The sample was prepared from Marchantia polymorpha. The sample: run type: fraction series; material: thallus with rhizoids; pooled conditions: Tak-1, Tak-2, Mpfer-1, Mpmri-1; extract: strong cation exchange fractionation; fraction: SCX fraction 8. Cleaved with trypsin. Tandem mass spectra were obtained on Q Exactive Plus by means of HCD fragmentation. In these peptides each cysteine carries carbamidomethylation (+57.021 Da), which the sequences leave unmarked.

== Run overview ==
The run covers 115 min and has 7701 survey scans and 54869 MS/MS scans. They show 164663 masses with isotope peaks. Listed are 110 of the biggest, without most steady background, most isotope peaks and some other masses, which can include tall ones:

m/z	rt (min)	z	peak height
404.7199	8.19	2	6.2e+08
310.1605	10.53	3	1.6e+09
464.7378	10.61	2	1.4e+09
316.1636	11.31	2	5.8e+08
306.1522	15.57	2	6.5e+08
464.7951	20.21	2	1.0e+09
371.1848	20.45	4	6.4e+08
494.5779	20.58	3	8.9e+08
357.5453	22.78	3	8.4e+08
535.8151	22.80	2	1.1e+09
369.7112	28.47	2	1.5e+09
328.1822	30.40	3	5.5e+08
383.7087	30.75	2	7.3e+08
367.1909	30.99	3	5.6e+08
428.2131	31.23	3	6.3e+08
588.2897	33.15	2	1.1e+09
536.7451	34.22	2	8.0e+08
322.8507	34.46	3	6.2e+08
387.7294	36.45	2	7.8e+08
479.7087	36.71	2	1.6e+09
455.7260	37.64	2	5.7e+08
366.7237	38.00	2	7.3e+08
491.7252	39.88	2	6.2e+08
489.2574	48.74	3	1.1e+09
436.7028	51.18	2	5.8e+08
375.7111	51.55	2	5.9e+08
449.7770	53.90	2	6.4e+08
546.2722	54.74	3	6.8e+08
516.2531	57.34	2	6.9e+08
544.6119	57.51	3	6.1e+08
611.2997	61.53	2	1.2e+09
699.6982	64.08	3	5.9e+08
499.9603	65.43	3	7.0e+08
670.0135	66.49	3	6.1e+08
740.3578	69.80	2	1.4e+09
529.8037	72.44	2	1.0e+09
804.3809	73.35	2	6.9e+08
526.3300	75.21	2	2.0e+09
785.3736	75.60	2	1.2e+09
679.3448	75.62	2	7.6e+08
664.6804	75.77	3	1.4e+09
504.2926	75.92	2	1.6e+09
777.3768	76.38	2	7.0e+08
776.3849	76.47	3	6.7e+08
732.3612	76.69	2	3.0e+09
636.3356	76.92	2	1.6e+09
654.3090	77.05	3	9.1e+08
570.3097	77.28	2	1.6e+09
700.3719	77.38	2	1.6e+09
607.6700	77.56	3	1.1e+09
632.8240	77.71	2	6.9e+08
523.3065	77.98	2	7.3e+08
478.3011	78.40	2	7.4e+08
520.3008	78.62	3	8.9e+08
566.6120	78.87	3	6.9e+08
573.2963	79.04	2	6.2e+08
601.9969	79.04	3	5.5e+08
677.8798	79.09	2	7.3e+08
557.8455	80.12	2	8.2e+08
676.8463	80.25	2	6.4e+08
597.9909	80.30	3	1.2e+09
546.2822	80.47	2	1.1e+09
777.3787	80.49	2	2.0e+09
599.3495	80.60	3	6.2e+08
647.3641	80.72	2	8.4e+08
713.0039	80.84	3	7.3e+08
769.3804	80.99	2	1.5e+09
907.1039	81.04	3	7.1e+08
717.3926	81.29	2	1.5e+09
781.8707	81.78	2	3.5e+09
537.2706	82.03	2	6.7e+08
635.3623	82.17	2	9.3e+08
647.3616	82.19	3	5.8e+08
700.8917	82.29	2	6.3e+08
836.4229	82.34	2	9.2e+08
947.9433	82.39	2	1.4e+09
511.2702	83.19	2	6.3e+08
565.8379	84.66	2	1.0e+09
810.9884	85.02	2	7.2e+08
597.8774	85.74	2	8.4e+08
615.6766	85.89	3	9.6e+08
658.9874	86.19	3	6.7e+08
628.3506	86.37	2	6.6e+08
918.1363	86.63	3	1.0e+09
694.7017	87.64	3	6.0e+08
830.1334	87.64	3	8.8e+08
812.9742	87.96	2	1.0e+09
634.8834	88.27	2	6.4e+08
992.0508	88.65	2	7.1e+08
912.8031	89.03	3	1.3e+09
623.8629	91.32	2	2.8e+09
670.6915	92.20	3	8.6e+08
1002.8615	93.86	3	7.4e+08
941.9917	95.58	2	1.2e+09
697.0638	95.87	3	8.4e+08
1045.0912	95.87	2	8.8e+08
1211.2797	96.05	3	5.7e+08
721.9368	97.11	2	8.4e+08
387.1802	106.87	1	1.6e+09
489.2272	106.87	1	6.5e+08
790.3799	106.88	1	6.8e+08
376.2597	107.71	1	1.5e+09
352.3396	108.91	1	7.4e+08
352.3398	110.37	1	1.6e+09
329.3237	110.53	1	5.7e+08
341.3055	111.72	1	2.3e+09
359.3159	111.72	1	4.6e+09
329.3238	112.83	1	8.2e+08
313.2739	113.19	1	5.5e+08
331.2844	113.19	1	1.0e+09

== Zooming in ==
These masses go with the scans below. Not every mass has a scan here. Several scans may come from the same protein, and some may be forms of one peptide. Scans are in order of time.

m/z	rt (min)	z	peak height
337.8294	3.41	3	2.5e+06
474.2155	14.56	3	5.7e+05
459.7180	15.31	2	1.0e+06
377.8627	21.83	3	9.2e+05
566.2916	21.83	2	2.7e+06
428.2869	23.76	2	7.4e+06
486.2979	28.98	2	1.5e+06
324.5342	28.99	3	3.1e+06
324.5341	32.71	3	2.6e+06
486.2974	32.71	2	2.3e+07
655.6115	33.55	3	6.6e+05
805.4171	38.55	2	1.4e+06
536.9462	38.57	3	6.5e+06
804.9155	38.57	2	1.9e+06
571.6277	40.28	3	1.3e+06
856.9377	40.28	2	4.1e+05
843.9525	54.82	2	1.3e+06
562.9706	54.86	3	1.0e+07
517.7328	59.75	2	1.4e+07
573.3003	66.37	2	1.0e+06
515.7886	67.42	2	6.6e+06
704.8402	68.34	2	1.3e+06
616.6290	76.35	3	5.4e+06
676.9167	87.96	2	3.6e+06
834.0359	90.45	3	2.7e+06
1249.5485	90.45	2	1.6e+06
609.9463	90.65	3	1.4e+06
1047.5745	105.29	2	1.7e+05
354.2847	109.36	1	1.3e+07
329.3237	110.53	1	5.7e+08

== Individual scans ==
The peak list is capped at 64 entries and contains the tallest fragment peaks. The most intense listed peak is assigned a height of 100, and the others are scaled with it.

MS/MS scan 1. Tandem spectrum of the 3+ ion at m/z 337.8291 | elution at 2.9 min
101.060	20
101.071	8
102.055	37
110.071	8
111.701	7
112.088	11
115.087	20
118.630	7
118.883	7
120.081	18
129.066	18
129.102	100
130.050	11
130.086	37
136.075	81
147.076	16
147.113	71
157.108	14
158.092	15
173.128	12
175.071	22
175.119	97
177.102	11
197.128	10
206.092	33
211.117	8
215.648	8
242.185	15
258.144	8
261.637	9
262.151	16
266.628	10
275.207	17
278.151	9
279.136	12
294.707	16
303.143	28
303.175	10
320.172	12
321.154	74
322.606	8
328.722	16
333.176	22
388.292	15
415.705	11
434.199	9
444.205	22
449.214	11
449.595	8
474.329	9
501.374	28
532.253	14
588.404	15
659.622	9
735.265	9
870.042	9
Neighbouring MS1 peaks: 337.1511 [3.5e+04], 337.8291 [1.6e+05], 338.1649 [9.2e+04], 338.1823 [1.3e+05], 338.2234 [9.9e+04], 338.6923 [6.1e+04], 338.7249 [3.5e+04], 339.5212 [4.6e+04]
Suggested sequence: no reliable match

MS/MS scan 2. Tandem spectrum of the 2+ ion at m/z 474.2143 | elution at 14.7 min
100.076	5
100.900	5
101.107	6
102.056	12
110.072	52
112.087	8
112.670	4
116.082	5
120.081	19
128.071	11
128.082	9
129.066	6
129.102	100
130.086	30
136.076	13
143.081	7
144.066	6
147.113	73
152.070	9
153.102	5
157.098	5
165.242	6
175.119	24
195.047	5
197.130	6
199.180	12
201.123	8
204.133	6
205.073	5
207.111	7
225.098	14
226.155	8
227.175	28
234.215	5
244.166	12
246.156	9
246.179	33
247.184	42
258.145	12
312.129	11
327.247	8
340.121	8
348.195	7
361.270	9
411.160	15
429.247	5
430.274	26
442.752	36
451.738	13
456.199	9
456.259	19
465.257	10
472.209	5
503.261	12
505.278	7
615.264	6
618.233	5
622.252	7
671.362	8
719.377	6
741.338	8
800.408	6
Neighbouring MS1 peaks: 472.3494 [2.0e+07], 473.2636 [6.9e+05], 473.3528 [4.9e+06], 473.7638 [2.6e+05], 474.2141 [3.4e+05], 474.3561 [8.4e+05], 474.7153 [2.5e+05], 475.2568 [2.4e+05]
Suggested sequence: unidentified

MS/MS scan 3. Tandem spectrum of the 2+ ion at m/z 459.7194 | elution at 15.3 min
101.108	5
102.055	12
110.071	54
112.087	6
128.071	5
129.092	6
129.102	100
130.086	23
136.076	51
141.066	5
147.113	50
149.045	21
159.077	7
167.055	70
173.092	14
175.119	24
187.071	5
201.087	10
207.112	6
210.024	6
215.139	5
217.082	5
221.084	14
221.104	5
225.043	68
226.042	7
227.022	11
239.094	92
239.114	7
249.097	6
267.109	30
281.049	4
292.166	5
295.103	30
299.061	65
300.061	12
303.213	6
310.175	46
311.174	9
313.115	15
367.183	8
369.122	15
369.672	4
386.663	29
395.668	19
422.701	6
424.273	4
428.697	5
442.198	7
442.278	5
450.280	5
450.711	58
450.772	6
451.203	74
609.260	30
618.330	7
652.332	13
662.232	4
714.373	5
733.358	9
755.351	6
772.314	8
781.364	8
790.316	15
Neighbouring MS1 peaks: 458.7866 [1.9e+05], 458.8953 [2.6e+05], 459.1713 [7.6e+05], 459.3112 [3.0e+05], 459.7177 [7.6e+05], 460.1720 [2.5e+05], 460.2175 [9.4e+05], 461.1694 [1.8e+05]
Suggested sequence: HEGGLDYK
How sure: highly likely
Ion assignments: y1-H2O = 129.102 | parent-NH3(2+) = 451.203 | parent-H2O(2+) = 450.711 | imm(H) = 110.071 | imm(Y) = 136.076 | y1 = 147.113 | y2 = 310.175 | b6 = 609.260 | b2 = 267.109 | b7(2+) = 386.663 | y1-NH3 = 130.086 | y6 = 652.332 | imm(E) = 102.055 | y7 = 781.364 | b7 = 772.314 | a2 = 239.114 | b2-H2O = 249.097 | imm(K) = 101.108 | y2-H2O = 292.166

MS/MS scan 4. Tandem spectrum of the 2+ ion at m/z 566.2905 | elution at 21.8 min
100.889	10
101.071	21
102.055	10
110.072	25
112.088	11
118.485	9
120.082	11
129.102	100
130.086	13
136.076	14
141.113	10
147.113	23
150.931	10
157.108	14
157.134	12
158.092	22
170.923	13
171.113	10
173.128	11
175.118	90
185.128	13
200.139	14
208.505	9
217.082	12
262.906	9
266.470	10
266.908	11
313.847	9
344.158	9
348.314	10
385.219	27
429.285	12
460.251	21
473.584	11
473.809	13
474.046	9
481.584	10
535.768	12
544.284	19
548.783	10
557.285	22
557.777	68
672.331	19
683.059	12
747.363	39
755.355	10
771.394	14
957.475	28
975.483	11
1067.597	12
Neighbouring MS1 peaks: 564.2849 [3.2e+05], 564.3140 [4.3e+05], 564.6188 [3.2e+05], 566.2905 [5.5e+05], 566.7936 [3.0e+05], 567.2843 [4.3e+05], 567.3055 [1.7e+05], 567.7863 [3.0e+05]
Suggested sequence: RIDTGEVGER
How sure: almost certain
Ion assignments: y1 = 175.118 | parent-NH3(2+) = 557.777 | y7 = 747.363 | b3 = 385.219 | parent-H2O(2+) = 557.285 | y1-NH3 = 158.092 | y4 = 460.251 | b6 = 672.331 | b7 = 771.394 | y1-H2O = 157.108 | imm(R-NH3) = 112.088 | y9 = 975.483 | imm(E) = 102.055 | y3-NH3 = 344.158

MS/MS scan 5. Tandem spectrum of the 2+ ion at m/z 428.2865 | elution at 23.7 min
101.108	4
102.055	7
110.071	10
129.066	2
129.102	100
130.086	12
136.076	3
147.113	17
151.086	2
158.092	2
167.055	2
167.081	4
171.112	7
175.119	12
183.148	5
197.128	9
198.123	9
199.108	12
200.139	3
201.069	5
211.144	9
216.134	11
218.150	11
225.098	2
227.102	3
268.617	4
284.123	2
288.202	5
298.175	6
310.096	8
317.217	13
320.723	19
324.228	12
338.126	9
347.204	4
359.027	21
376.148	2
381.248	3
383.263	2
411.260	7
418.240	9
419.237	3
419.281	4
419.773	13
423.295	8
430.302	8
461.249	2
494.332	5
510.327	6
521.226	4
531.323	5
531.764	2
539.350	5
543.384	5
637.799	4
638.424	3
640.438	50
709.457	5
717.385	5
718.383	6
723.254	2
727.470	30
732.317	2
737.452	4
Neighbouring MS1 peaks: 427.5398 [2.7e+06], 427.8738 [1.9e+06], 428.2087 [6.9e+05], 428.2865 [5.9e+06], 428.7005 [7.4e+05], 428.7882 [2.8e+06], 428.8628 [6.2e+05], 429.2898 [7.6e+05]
Suggested sequence: KSPLIVAK
How sure: almost certain
Ion assignments: y1-H2O = 129.102 | y6 = 640.438 | y7 = 727.470 | y6(2+) = 320.723 | y1 = 147.113 | y3 = 317.217 | parent-NH3(2+) = 419.773 | y1-NH3 = 130.086 | internal PLI = 324.228 | b2-NH3 = 199.108 | y2 = 218.150 | b2 = 216.134 | internal PL = 211.144 | b2-H2O = 198.123 | y4 = 430.302 | internal PLIV = 423.295 | internal VA = 171.112 | internal SPLI = 411.260 | internal SPL = 298.175 | y5 = 543.384 | internal PL-CO = 183.148 | internal PLIVA = 494.332 | b7 = 709.457 | b5 = 539.350 | parent-H2O(2+) = 419.281 | a1 = 101.108 | y2-H2O = 200.139 | b6 = 638.424

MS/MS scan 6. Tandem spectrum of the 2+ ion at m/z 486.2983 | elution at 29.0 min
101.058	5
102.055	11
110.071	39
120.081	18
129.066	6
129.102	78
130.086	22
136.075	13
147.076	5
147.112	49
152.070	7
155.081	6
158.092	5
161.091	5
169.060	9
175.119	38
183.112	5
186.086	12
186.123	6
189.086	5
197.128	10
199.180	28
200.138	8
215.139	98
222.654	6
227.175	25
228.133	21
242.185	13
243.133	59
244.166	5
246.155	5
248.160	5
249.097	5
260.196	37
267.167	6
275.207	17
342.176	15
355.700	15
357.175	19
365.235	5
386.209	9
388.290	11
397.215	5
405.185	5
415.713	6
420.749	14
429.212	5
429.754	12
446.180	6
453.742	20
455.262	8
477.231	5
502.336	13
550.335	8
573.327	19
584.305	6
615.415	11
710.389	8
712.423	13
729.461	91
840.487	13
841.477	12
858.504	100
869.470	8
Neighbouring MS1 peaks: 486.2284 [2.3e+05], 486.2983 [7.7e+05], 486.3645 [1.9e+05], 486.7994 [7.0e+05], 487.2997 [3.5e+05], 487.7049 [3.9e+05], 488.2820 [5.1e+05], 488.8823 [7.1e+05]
Suggested sequence: IENLNLKK
How sure: almost certain
Ion assignments: y7 = 858.504 | a2 = 215.139 | y6 = 729.461 | y1-H2O = 129.102 | b2 = 243.133 | y1 = 147.112 | y1-NH3 = 130.086 | internal NL = 228.133 | b3 = 357.175 | y2 = 275.207 | internal NLN = 342.176 | y7-H2O(2+) = 420.749 | internal LK = 242.185 | y7-H2O = 840.487 | y4 = 502.336 | y7(2+) = 429.754 | y7-NH3 = 841.477 | y5 = 615.415 | y3 = 388.290 | imm(E) = 102.055 | internal NLNL = 455.262 | internal NL-CO = 200.138 | b5 = 584.305 | y6(2+) = 365.235

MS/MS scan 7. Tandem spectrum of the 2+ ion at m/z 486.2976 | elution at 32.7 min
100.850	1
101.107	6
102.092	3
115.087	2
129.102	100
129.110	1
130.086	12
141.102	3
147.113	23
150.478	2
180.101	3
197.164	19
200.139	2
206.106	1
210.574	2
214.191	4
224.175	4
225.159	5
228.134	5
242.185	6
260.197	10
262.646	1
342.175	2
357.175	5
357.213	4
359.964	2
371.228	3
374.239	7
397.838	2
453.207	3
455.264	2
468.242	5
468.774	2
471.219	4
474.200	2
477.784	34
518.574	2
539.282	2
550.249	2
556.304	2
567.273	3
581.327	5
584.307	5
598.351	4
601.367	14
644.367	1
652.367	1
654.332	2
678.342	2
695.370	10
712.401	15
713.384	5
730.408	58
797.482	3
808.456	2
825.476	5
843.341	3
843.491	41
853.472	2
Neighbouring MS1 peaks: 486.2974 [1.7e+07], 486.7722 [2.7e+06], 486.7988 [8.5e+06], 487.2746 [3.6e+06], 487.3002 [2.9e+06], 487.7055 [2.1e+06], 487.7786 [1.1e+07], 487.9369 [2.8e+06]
Suggested sequence: KIENLNLK
How sure: almost certain
Ion assignments: y1-H2O = 129.102 | y6 = 730.408 | y7 = 843.491 | parent-NH3(2+) = 477.784 | y1 = 147.113 | b6 = 712.401 | y5 = 601.367 | y1-NH3 = 130.086 | y2 = 260.197 | b6-NH3 = 695.370 | y3 = 374.239 | a1 = 101.107 | b2 = 242.185 | internal NL = 228.134 | b2-NH3 = 225.159 | internal IEN = 357.175 | y6-NH3 = 713.384 | b4-NH3 = 468.242 | b7 = 825.476 | b5-NH3 = 581.327 | b5 = 598.351 | a2 = 214.191 | internal ENLN = 471.219 | b2-H2O = 224.175 | y3-NH3 = 357.213 | a7 = 797.482 | b3 = 371.228 | internal NL-CO = 200.139 | b7-NH3 = 808.456 | internal NLN = 342.175 | internal NLNL = 455.264

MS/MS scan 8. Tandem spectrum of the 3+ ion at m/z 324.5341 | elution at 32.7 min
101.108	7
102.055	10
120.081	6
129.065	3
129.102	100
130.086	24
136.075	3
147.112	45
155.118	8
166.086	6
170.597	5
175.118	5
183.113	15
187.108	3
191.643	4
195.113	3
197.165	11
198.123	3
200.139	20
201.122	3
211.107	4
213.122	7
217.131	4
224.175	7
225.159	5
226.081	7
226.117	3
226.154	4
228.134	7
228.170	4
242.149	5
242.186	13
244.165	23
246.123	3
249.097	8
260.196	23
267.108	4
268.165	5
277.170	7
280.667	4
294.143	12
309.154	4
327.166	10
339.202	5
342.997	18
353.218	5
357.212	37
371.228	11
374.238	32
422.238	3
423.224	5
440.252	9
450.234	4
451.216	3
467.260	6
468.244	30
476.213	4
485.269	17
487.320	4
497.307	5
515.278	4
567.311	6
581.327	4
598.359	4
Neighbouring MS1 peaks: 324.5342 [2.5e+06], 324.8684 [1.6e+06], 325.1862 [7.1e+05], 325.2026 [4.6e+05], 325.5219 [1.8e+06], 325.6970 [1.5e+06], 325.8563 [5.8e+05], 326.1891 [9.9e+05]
Same neutral mass as scan 7, in a different charge state and at about the same time. Recurring here: that scan's b2, b3, b5, y1, y2 and y3.
Suggested sequence: KIENLNLK
How sure: almost certain
Ion assignments: y1-H2O = 129.102 | y1 = 147.112 | y3-NH3 = 357.212 | y3 = 374.238 | b4-NH3 = 468.244 | y1-NH3 = 130.086 | y2 = 260.196 | y4(2+) = 244.165 | internal NL-CO = 200.139 | b4 = 485.269 | b2 = 242.186 | b3 = 371.228 | imm(E) = 102.055 | internal NL = 228.134 | a1 = 101.108 | b2-H2O = 224.175 | b4-H2O = 467.260 | b2-NH3 = 225.159 | b3-H2O = 353.218 | y4 = 487.320 | b5-NH3 = 581.327 | b5 = 598.359

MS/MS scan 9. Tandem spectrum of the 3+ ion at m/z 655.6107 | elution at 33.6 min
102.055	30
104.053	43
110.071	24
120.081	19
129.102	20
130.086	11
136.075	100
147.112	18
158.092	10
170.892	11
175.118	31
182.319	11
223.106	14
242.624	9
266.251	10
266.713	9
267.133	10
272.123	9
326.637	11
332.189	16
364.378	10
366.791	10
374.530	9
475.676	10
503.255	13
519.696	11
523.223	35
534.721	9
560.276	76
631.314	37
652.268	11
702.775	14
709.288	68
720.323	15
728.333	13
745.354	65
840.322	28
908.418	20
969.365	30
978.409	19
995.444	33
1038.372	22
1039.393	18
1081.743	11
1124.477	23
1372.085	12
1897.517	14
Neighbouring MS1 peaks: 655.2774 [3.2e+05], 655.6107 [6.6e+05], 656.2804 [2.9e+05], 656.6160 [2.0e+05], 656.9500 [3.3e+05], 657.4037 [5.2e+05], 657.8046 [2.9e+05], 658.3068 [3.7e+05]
Suggested sequence: HGAAGEEGMESYNAGAQER via the M+1 peak
How sure: almost certain
Ion assignments: imm(Y) = 136.075 | y5 = 560.276 | b8 = 709.288 | y7 = 745.354 | imm(M) = 104.053 | y6 = 631.314 | b6 = 523.223 | y9 = 995.444 | y1 = 175.118 | b10 = 969.365 | imm(E) = 102.055 | b9 = 840.322 | imm(H) = 110.071 | y10 = 1124.477 | y8 = 908.418 | b14(2+) = 702.775 | y7-NH3 = 728.333 | y4 = 503.255 | b7 = 652.268 | b11-H2O(2+) = 519.696 | b7(2+) = 326.637 | y1-NH3 = 158.092

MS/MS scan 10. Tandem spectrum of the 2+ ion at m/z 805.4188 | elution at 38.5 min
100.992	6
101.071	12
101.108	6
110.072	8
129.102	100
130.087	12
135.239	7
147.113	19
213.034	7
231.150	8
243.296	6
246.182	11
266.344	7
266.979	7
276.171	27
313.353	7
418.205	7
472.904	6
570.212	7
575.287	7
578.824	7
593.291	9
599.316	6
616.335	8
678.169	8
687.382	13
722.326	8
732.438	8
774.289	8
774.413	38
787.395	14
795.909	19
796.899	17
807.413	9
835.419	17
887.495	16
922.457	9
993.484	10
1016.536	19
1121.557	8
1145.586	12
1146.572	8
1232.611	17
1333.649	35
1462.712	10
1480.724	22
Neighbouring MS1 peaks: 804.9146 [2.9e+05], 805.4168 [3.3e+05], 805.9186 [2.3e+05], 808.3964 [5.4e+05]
Suggested sequence: KFTSEEISAQNQVK via the M+1 peak
How sure: almost certain
Ion assignments: y1-H2O = 129.102 | y7 = 774.413 | y12 = 1333.649 | b2 = 276.171 | y13 = 1480.724 | y9 = 1016.536 | y1 = 147.113 | parent-H2O(2+) = 795.909 | y11 = 1232.611 | b7 = 835.419 | y8 = 887.495 | y6 = 687.382 | imm(Q) = 101.071 | y10 = 1145.586 | y1-NH3 = 130.087 | y2 = 246.182 | b9 = 993.484 | b13 = 1462.712 | b8 = 922.457 | b5 = 593.291 | b6 = 722.326 | b10 = 1121.557 | y5 = 616.335 | b5-H2O = 575.287 | b7(2+) = 418.205 | y5-NH3 = 599.316 | a1 = 101.108

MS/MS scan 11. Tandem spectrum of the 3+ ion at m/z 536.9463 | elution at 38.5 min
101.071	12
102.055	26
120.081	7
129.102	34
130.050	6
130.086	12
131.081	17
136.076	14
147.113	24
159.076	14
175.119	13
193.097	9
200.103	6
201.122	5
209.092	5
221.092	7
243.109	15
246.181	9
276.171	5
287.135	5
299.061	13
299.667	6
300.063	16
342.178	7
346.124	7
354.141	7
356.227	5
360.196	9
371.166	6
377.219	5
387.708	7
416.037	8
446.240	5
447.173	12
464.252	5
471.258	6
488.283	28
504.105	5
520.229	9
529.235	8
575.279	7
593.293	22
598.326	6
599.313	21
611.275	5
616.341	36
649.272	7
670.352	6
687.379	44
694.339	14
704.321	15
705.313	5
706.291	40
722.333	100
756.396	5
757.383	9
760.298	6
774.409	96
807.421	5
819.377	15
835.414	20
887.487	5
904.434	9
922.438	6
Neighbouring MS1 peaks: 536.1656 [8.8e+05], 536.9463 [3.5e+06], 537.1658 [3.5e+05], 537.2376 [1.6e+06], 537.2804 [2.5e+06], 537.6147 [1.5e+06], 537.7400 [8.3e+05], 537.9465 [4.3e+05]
Suggested sequence: KFTSEEISAQNQVK
How sure: almost certain
Ion assignments: b6 = 722.333 | y7 = 774.409 | y6 = 687.379 | y5 = 616.341 | y1-H2O = 129.102 | y4 = 488.283 | imm(E) = 102.055 | y1 = 147.113 | b5 = 593.293 | y5-NH3 = 599.313 | b7 = 835.414 | internal SA-CO = 131.081 | internal QN = 243.109 | b6-H2O = 704.321 | internal SA = 159.076 | a6 = 694.339 | y1-NH3 = 130.086 | internal TSEE = 447.173 | imm(Q) = 101.071 | y2 = 246.181 | b8-H2O = 904.434 | b3-NH3 = 360.196 | y7-NH3 = 757.383 | y7(2+) = 387.708 | internal NQV = 342.178 | internal SEE = 346.124 | b5-H2O = 575.279 | imm(F) = 120.081 | y6-NH3 = 670.352 | internal AQ = 200.103 | internal QNQ = 371.166 | b8 = 922.438 | y4-NH3 = 471.258 | y7-H2O = 756.396 | b4 = 464.252 | b3 = 377.219 | y8 = 887.487 | b2 = 276.171 | internal SAQ = 287.135 | b6-NH3 = 705.313 | a7 = 807.421 | internal IS = 201.122 | y3-H2O = 356.227 | b4-H2O = 446.240

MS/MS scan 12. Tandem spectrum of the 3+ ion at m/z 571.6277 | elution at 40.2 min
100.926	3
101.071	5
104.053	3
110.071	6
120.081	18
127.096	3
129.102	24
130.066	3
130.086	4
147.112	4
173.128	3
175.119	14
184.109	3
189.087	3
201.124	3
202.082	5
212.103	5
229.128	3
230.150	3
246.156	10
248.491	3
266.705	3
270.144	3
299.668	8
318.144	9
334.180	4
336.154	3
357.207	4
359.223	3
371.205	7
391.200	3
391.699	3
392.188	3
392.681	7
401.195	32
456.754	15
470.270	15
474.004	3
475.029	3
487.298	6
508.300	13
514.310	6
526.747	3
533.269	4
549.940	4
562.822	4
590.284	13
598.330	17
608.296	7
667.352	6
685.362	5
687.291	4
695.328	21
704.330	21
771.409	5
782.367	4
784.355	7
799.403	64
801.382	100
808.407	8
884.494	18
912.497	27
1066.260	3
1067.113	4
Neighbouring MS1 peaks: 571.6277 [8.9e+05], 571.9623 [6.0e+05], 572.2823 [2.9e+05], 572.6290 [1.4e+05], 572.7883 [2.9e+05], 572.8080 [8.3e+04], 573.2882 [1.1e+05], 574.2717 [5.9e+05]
Suggested sequence: RVDVQSNIPNGSAEAR
How sure: almost certain
Ion assignments: y8 = 801.382 | b7 = 799.403 | y8(2+) = 401.195 | b8 = 912.497 | y7 = 704.330 | b2-NH3(2+) = 120.081 | a8 = 884.494 | b5 = 598.330 | b4 = 470.270 | b8(2+) = 456.754 | y1 = 175.119 | y6 = 590.284 | y2 = 246.156 | b5(2+) = 299.668 | b3 = 371.205 | y8-NH3(2+) = 392.681 | y8-NH3 = 784.355 | b6-H2O = 667.352 | internal PN = 212.103 | internal SN = 202.082 | a7 = 771.409 | imm(Q) = 101.071 | b6 = 685.362 | b7-NH3 = 782.367 | y5 = 533.269 | b6-H2O(2+) = 334.180 | y8-H2O(2+) = 392.188 | internal PN-CO = 184.109 | b7-H2O(2+) iso1 = 391.699 | b7-H2O(2+) = 391.200 | y2-NH3 = 229.128

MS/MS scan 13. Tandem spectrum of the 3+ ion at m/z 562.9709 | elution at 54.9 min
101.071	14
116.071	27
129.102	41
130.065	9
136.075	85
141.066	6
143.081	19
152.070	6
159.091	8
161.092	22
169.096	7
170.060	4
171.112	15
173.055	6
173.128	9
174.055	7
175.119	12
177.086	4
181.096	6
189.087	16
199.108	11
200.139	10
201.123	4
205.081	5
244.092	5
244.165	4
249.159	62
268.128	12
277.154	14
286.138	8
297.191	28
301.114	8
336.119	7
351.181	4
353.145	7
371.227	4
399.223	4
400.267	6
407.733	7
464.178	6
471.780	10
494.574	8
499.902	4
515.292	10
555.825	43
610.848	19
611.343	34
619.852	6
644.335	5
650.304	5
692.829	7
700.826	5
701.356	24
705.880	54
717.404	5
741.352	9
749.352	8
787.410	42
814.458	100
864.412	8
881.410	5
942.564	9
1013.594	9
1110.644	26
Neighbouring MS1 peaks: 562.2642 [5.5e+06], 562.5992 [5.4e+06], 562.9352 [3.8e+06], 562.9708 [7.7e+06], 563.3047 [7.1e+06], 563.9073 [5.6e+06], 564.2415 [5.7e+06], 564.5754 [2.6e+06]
Suggested sequence: IYGDQPAKPGCIIVR
How sure: almost certain
Ion assignments: y7 = 814.458 | imm(Y) = 136.075 | a2 = 249.159 | y13(2+) = 705.880 | y10(2+) = 555.825 | y14(2+) = 787.410 | y11-NH3(2+) = 611.343 | internal PAK = 297.191 | y10 = 1110.644 | b2 = 277.154 | imm(Q) = 101.071 | y1 = 175.119 | y8(2+) = 471.780 | internal AK = 200.139 | y9 = 1013.594 | internal GDQ = 301.114 | internal YGD = 336.119 | y7(2+) = 407.733 | internal PA = 169.096 | y11(2+) = 619.852 | internal YGDQ = 464.178 | internal GD = 173.055 | y6 = 717.404 | internal DQ = 244.092 | y7-NH3(2+) = 399.223

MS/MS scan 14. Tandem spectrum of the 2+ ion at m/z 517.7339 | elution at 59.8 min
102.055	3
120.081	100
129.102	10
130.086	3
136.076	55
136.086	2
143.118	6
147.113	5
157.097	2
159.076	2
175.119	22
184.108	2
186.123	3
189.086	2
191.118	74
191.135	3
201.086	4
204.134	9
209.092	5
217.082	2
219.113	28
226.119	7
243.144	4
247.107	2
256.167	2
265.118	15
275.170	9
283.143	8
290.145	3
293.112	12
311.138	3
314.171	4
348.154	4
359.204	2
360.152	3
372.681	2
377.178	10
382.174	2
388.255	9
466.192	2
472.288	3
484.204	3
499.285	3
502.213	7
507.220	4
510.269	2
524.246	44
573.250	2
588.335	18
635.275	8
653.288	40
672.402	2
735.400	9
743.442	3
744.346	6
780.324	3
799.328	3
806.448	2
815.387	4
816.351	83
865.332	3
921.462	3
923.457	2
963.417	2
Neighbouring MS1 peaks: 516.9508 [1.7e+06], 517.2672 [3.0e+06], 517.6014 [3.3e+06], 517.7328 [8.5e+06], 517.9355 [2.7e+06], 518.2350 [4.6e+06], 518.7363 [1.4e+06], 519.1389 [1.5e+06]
Suggested sequence: AFYEFSDR
How sure: almost certain
Ion assignments: imm(F) = 120.081 | y6 = 816.351 | a2 = 191.118 | imm(Y) = 136.076 | y4 = 524.246 | y5 = 653.288 | b2 = 219.113 | y1 = 175.119 | internal YE-CO = 265.118 | internal YE = 293.112 | y3 = 377.178 | internal FY-CO = 283.143 | y5-H2O = 635.275 | y4-NH3 = 507.220 | y2 = 290.145 | internal FY = 311.138 | imm(E) = 102.055 | y6-NH3 = 799.328 | y3-NH3 = 360.152 | b3 = 382.174 | y7 = 963.417

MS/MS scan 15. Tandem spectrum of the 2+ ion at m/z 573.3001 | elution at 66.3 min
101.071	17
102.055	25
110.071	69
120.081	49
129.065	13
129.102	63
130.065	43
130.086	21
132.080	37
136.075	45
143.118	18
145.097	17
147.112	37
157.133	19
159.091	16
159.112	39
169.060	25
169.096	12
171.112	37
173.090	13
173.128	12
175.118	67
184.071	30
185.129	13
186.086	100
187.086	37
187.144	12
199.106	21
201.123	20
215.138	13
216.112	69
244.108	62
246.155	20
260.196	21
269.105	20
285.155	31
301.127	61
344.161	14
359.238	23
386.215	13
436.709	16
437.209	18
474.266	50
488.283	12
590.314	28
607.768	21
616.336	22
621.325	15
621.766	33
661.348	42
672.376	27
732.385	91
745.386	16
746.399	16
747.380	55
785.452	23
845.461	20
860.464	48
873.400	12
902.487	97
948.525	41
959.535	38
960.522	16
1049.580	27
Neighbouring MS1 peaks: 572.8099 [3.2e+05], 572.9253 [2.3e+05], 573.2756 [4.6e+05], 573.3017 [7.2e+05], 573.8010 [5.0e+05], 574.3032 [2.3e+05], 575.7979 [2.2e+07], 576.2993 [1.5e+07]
Suggested sequence: GWGLAASQDLK
How sure: almost certain
Ion assignments: y9 = 902.487 | y7 = 732.385 | a2 = 216.112 | y1-H2O = 129.102 | b2 = 244.108 | b3 = 301.127 | y6 = 661.348 | y1 = 147.112 | y5 = 590.314 | y1-NH3 = 130.086 | y2 = 260.196 | y8 = 845.461 | imm(Q) = 101.071 | imm(W) = 159.091

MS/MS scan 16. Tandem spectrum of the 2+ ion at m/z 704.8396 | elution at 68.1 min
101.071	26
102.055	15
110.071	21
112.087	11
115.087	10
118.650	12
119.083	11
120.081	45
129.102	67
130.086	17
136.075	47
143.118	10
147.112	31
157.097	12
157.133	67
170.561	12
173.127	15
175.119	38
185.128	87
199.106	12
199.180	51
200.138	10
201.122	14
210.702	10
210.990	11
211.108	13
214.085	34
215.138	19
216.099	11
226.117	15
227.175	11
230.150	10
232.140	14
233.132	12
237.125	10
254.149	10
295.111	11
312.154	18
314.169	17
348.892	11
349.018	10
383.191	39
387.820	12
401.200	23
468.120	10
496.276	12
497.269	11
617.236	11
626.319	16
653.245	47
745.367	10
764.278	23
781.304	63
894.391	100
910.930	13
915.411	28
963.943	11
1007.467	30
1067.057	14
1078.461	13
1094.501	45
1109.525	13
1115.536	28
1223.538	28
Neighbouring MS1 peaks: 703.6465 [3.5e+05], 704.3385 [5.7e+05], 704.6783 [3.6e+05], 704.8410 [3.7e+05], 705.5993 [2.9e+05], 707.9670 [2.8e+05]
Suggested sequence: ALESILQCCTGR via the M+1 peak
How sure: almost certain
Ion assignments: y7 = 894.391 | b2 = 185.128 | a2 = 157.133 | y6 = 781.304 | internal IL-CO = 199.180 | y5 = 653.245 | y9 = 1094.501 | b4-H2O = 383.191 | y1 = 175.119 | y8 = 1007.467 | y10 = 1223.538 | imm(Q) = 101.071 | y6-NH3 = 764.278 | b4 = 401.200 | b3 = 314.169 | imm(E) = 102.055 | internal SI-CO = 173.127 | internal SI = 201.122 | y2 = 232.140 | b5-H2O = 496.276 | imm(R-NH3) = 112.087 | internal IL = 227.175

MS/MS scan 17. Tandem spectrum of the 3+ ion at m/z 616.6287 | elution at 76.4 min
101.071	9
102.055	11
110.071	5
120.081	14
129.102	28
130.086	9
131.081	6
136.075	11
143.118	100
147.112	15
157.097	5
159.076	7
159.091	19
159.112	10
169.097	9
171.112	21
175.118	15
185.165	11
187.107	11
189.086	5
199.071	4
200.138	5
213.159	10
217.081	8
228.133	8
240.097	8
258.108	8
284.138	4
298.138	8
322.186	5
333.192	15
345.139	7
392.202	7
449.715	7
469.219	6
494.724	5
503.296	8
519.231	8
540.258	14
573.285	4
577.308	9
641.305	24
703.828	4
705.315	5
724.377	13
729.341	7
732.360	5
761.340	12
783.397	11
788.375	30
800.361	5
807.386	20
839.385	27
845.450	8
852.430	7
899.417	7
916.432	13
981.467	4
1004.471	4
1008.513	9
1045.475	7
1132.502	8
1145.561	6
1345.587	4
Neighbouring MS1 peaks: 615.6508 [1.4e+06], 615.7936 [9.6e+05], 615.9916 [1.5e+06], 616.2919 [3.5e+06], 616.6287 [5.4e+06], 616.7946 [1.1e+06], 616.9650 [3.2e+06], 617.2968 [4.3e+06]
Suggested sequence: GIGVDNM[Oxidation]HYLNDGLWK
How sure: almost certain
Ion assignments: a2 = 143.118 | y1-H2O = 129.102 | y14(2+) = 839.385 | b2 = 171.112 | y14-CH4SO(2+) = 807.386 | imm(W) = 159.091 | y2 = 333.192 | y1 = 147.112 | y12(2+) = 761.340 | imm(Y) = 136.075 | y8 = 1008.513 | y1-NH3 = 130.086 | b3 = 228.133 | y4 = 503.296 | y7 = 845.450 | y12-CH4SO(2+) = 729.341 | y9 = 1145.561 | a3 = 200.138 | y6 = 732.360 | imm(H) = 110.071 | internal GV = 157.097 | y11(2+) = 703.828 | y9(2+) = 573.285 | b12 = 1345.587

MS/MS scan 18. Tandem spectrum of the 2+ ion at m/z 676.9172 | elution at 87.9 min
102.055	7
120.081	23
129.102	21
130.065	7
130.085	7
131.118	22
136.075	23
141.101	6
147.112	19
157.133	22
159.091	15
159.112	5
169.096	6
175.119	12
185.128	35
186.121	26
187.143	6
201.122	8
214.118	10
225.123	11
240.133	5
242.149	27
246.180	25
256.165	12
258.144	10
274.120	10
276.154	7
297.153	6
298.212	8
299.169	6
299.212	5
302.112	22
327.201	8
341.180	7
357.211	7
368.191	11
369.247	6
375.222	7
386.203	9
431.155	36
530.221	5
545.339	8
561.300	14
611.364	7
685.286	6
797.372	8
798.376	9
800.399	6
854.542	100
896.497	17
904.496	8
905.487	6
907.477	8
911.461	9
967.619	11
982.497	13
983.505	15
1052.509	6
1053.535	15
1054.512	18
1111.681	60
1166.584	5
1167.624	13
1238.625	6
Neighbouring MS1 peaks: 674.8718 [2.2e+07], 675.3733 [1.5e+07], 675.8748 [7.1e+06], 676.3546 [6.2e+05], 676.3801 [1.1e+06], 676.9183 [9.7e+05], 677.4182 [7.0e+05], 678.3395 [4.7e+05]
Suggested sequence: LQGSLPLVSLVAR
How sure: almost certain
Ion assignments: y8 = 854.542 | y11 = 1111.681 | b2 = 242.149 | y1 = 175.119 | y9 = 967.619 | b4-H2O = 368.191 | b2-NH3 = 225.123 | internal GSL = 258.144 | b4 = 386.203 | y5 = 545.339 | y12-H2O(2+) = 611.364 | b3 = 299.169 | internal GSL-H2O = 240.133

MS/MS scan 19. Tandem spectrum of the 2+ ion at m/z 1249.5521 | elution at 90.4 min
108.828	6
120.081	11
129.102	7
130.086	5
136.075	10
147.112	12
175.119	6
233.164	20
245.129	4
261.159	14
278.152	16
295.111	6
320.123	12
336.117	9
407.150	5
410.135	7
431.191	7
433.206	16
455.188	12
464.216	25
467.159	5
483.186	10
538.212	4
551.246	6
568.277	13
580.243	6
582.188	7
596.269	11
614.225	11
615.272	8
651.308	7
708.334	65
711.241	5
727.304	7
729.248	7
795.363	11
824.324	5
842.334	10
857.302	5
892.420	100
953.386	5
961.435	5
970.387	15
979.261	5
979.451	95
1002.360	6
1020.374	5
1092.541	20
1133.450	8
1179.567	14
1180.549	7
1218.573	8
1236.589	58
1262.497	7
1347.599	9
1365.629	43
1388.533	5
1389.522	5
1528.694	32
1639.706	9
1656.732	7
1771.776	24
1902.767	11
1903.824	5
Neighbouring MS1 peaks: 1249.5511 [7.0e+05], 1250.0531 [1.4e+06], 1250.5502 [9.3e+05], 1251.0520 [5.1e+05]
Suggested sequence: IFGDYMDQYEGSLSPSPFGEMK
How sure: almost certain
Ion assignments: y8 = 892.420 | y9 = 979.451 | y6 = 708.334 | y12 = 1236.589 | y13 = 1365.629 | y14 = 1528.694 | y4 = 464.216 | y16 = 1771.776 | y10 = 1092.541 | a2 = 233.164 | y2 = 278.152 | b4 = 433.206 | b8 = 970.387 | y11 = 1179.567 | b2 = 261.159 | a5 = 568.277 | internal FGD = 320.123 | y1 = 147.112 | y7 = 795.363 | imm(F) = 120.081 | b5 = 596.269 | imm(Y) = 136.075 | b7 = 842.334 | internal FGDY = 483.186 | internal GDY = 336.117 | internal PSPFGE = 615.272 | b9 = 1133.450 | y12-H2O = 1218.573 | b6 = 727.304 | b10 = 1262.497 | internal DYM = 410.135 | internal PFGE = 431.191 | y1-H2O = 129.102 | internal YM = 295.111 | b7-H2O = 824.324 | y1-NH3 = 130.086 | internal GDYM = 467.159 | b12-NH3 = 1389.522 | y9-H2O = 961.435 | b12-H2O = 1388.533 | internal PF = 245.129

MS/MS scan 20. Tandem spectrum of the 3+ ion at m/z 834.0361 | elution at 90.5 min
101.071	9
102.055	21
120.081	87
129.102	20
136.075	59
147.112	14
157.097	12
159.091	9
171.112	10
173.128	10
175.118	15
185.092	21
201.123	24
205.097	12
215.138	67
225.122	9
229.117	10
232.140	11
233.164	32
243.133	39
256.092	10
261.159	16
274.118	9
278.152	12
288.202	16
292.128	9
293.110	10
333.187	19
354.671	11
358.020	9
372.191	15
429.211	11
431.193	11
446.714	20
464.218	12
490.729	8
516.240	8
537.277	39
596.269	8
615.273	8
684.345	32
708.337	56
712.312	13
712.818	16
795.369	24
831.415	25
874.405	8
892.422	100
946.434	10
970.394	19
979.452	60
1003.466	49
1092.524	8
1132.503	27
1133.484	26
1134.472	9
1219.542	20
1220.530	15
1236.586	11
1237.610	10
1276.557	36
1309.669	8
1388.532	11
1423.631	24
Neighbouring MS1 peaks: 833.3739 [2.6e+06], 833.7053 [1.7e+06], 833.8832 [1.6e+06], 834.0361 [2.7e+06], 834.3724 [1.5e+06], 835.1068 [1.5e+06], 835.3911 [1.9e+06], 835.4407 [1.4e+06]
Suggested sequence: IFGDYMDQYEGSLSPSPFGEMK via the M+2 peak
How sure: almost certain
Ion assignments: y8 = 892.422 | imm(F) = 120.081 | y9 = 979.452 | imm(Y) = 136.075 | y6 = 708.337 | a2 = 233.164 | internal SL = 201.123 | y7 = 795.369 | imm(E) = 102.055 | internal SP = 185.092 | y1-H2O = 129.102 | y8(2+) = 446.714 | b8 = 970.394 | b2 = 261.159 | y1 = 147.112 | internal SP-CO = 157.097 | y2 = 278.152 | y4 = 464.218 | internal FG = 205.097 | y12 = 1236.586 | y6(2+) = 354.671 | b12-H2O = 1388.532 | internal PFGE = 431.193 | internal PSPF = 429.211 | internal YE = 293.110 | internal SL-CO = 173.128 | imm(Q) = 101.071 | internal QY = 292.128 | b5 = 596.269 | y8-H2O = 874.405 | internal PSPFGE = 615.273

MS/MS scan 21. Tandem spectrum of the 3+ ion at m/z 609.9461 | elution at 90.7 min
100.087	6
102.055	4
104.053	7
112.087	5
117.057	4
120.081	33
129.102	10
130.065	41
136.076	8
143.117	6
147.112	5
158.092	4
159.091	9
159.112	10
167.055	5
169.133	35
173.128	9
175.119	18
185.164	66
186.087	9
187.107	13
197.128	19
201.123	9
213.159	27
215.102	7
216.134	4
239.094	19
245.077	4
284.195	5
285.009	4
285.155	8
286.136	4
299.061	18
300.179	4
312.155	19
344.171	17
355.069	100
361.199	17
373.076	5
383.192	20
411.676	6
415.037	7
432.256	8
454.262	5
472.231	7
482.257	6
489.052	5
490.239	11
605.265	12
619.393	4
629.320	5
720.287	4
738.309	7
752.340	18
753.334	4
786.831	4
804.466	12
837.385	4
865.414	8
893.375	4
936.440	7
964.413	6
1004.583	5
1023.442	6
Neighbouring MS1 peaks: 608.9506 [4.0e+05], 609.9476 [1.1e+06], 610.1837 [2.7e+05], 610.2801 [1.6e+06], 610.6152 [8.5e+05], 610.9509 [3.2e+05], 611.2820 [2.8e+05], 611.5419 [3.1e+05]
Suggested sequence: no confident match

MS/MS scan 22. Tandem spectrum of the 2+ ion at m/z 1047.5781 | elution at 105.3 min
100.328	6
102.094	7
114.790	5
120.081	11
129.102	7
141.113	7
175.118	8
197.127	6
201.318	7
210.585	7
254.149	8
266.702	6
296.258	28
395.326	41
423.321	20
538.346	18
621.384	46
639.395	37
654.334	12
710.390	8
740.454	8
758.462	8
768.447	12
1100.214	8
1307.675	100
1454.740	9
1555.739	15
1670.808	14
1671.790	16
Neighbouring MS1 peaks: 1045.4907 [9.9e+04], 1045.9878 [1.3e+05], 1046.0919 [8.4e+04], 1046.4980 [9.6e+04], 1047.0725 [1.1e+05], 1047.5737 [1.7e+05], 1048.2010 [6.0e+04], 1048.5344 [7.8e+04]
Suggested sequence: unknown

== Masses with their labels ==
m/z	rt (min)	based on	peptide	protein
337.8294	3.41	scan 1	unassigned	-
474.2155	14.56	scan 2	unassigned	-
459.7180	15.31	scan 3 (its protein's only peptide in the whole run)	HEGGLDYK	JmjC domain-containing protein (A0AAF6BFG3) (rests on one peptide)
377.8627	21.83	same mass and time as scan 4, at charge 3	RIDTGEVGER	AAA+ ATPase domain-containing protein (A0A176WA38)
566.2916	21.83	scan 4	RIDTGEVGER	AAA+ ATPase domain-containing protein (A0A176WA38)
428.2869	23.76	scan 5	KSPLIVAK	PUA domain-containing protein (A0A2R6X9T3)
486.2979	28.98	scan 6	IENLNLKK	rps19
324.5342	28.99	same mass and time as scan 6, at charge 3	IENLNLKK	rps19
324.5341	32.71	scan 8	KIENLNLK	rps19
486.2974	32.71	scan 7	KIENLNLK	rps19
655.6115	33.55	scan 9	HGAAGEEGMESYNAGAQER via the M+1 peak	AAA+ ATPase domain-containing protein (A0A176WA38)
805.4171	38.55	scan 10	KFTSEEISAQNQVK via the M+1 peak	PUA domain-containing protein (A0A2R6X9T3)
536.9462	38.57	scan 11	KFTSEEISAQNQVK	PUA domain-containing protein (A0A2R6X9T3)
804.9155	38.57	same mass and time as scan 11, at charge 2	KFTSEEISAQNQVK	PUA domain-containing protein (A0A2R6X9T3)
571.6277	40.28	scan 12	RVDVQSNIPNGSAEAR	AAA+ ATPase domain-containing protein (A0A176WA38)
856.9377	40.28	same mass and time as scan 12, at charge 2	RVDVQSNIPNGSAEAR	AAA+ ATPase domain-containing protein (A0A176WA38)
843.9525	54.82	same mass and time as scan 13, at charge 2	IYGDQPAKPGCIIVR	Large ribosomal subunit protein bL27c (A0AAF6BFH2)
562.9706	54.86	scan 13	IYGDQPAKPGCIIVR	Large ribosomal subunit protein bL27c (A0AAF6BFH2)
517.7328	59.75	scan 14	AFYEFSDR	Uncharacterized protein (A0AAF6BGL2)
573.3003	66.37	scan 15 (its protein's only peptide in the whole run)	GWGLAASQDLK	SET domain-containing protein (A0A176VX75) (rests on one peptide)
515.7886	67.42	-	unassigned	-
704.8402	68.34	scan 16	ALESILQCCTGR via the M+1 peak	Uncharacterized protein (A0AAF6BGL2)
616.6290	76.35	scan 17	GIGVDNM[Oxidation]HYLNDGLWK	PUA domain-containing protein (A0A2R6X9T3)
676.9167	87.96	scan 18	LQGSLPLVSLVAR	Uncharacterized protein (A0AAF6BGL2)
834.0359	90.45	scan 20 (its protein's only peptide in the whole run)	IFGDYMDQYEGSLSPSPFGEMK via the M+2 peak	Uncharacterized protein (A0A176WKF4) (rests on one peptide)
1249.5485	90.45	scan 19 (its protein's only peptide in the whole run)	IFGDYMDQYEGSLSPSPFGEMK	Uncharacterized protein (A0A176WKF4) (rests on one peptide)
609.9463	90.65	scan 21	unassigned	-
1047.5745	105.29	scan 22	unassigned	-
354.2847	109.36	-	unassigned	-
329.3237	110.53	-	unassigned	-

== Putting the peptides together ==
- Scans 4, 9 and 12: 3 peptides of AAA+ ATPase domain-containing protein (AXG93_3893s1160, A0A176WA38). These scans cover residues 661-679, 1084-1093 and 1104-1119 of its 1171 residues.
- Scans 5, 10, 11 and 17: 3 peptides of PUA domain-containing protein (MARPO_0028s0141, A0A2R6X9T3). These scans cover residues 4-17, 46-53 and 161-176 of its 181 residues.
- Scans 6, 7 and 8: 2 peptides of Small ribosomal subunit protein uS19c (rps19, P06377). These scans cover residues 18-26 of its 92 residues.
- Scans 14, 16 and 18: 3 peptides of Uncharacterized protein (Mp_5g09440, A0AAF6BGL2). These scans cover residues 101-113, 146-153 and 232-243 of its 325 residues.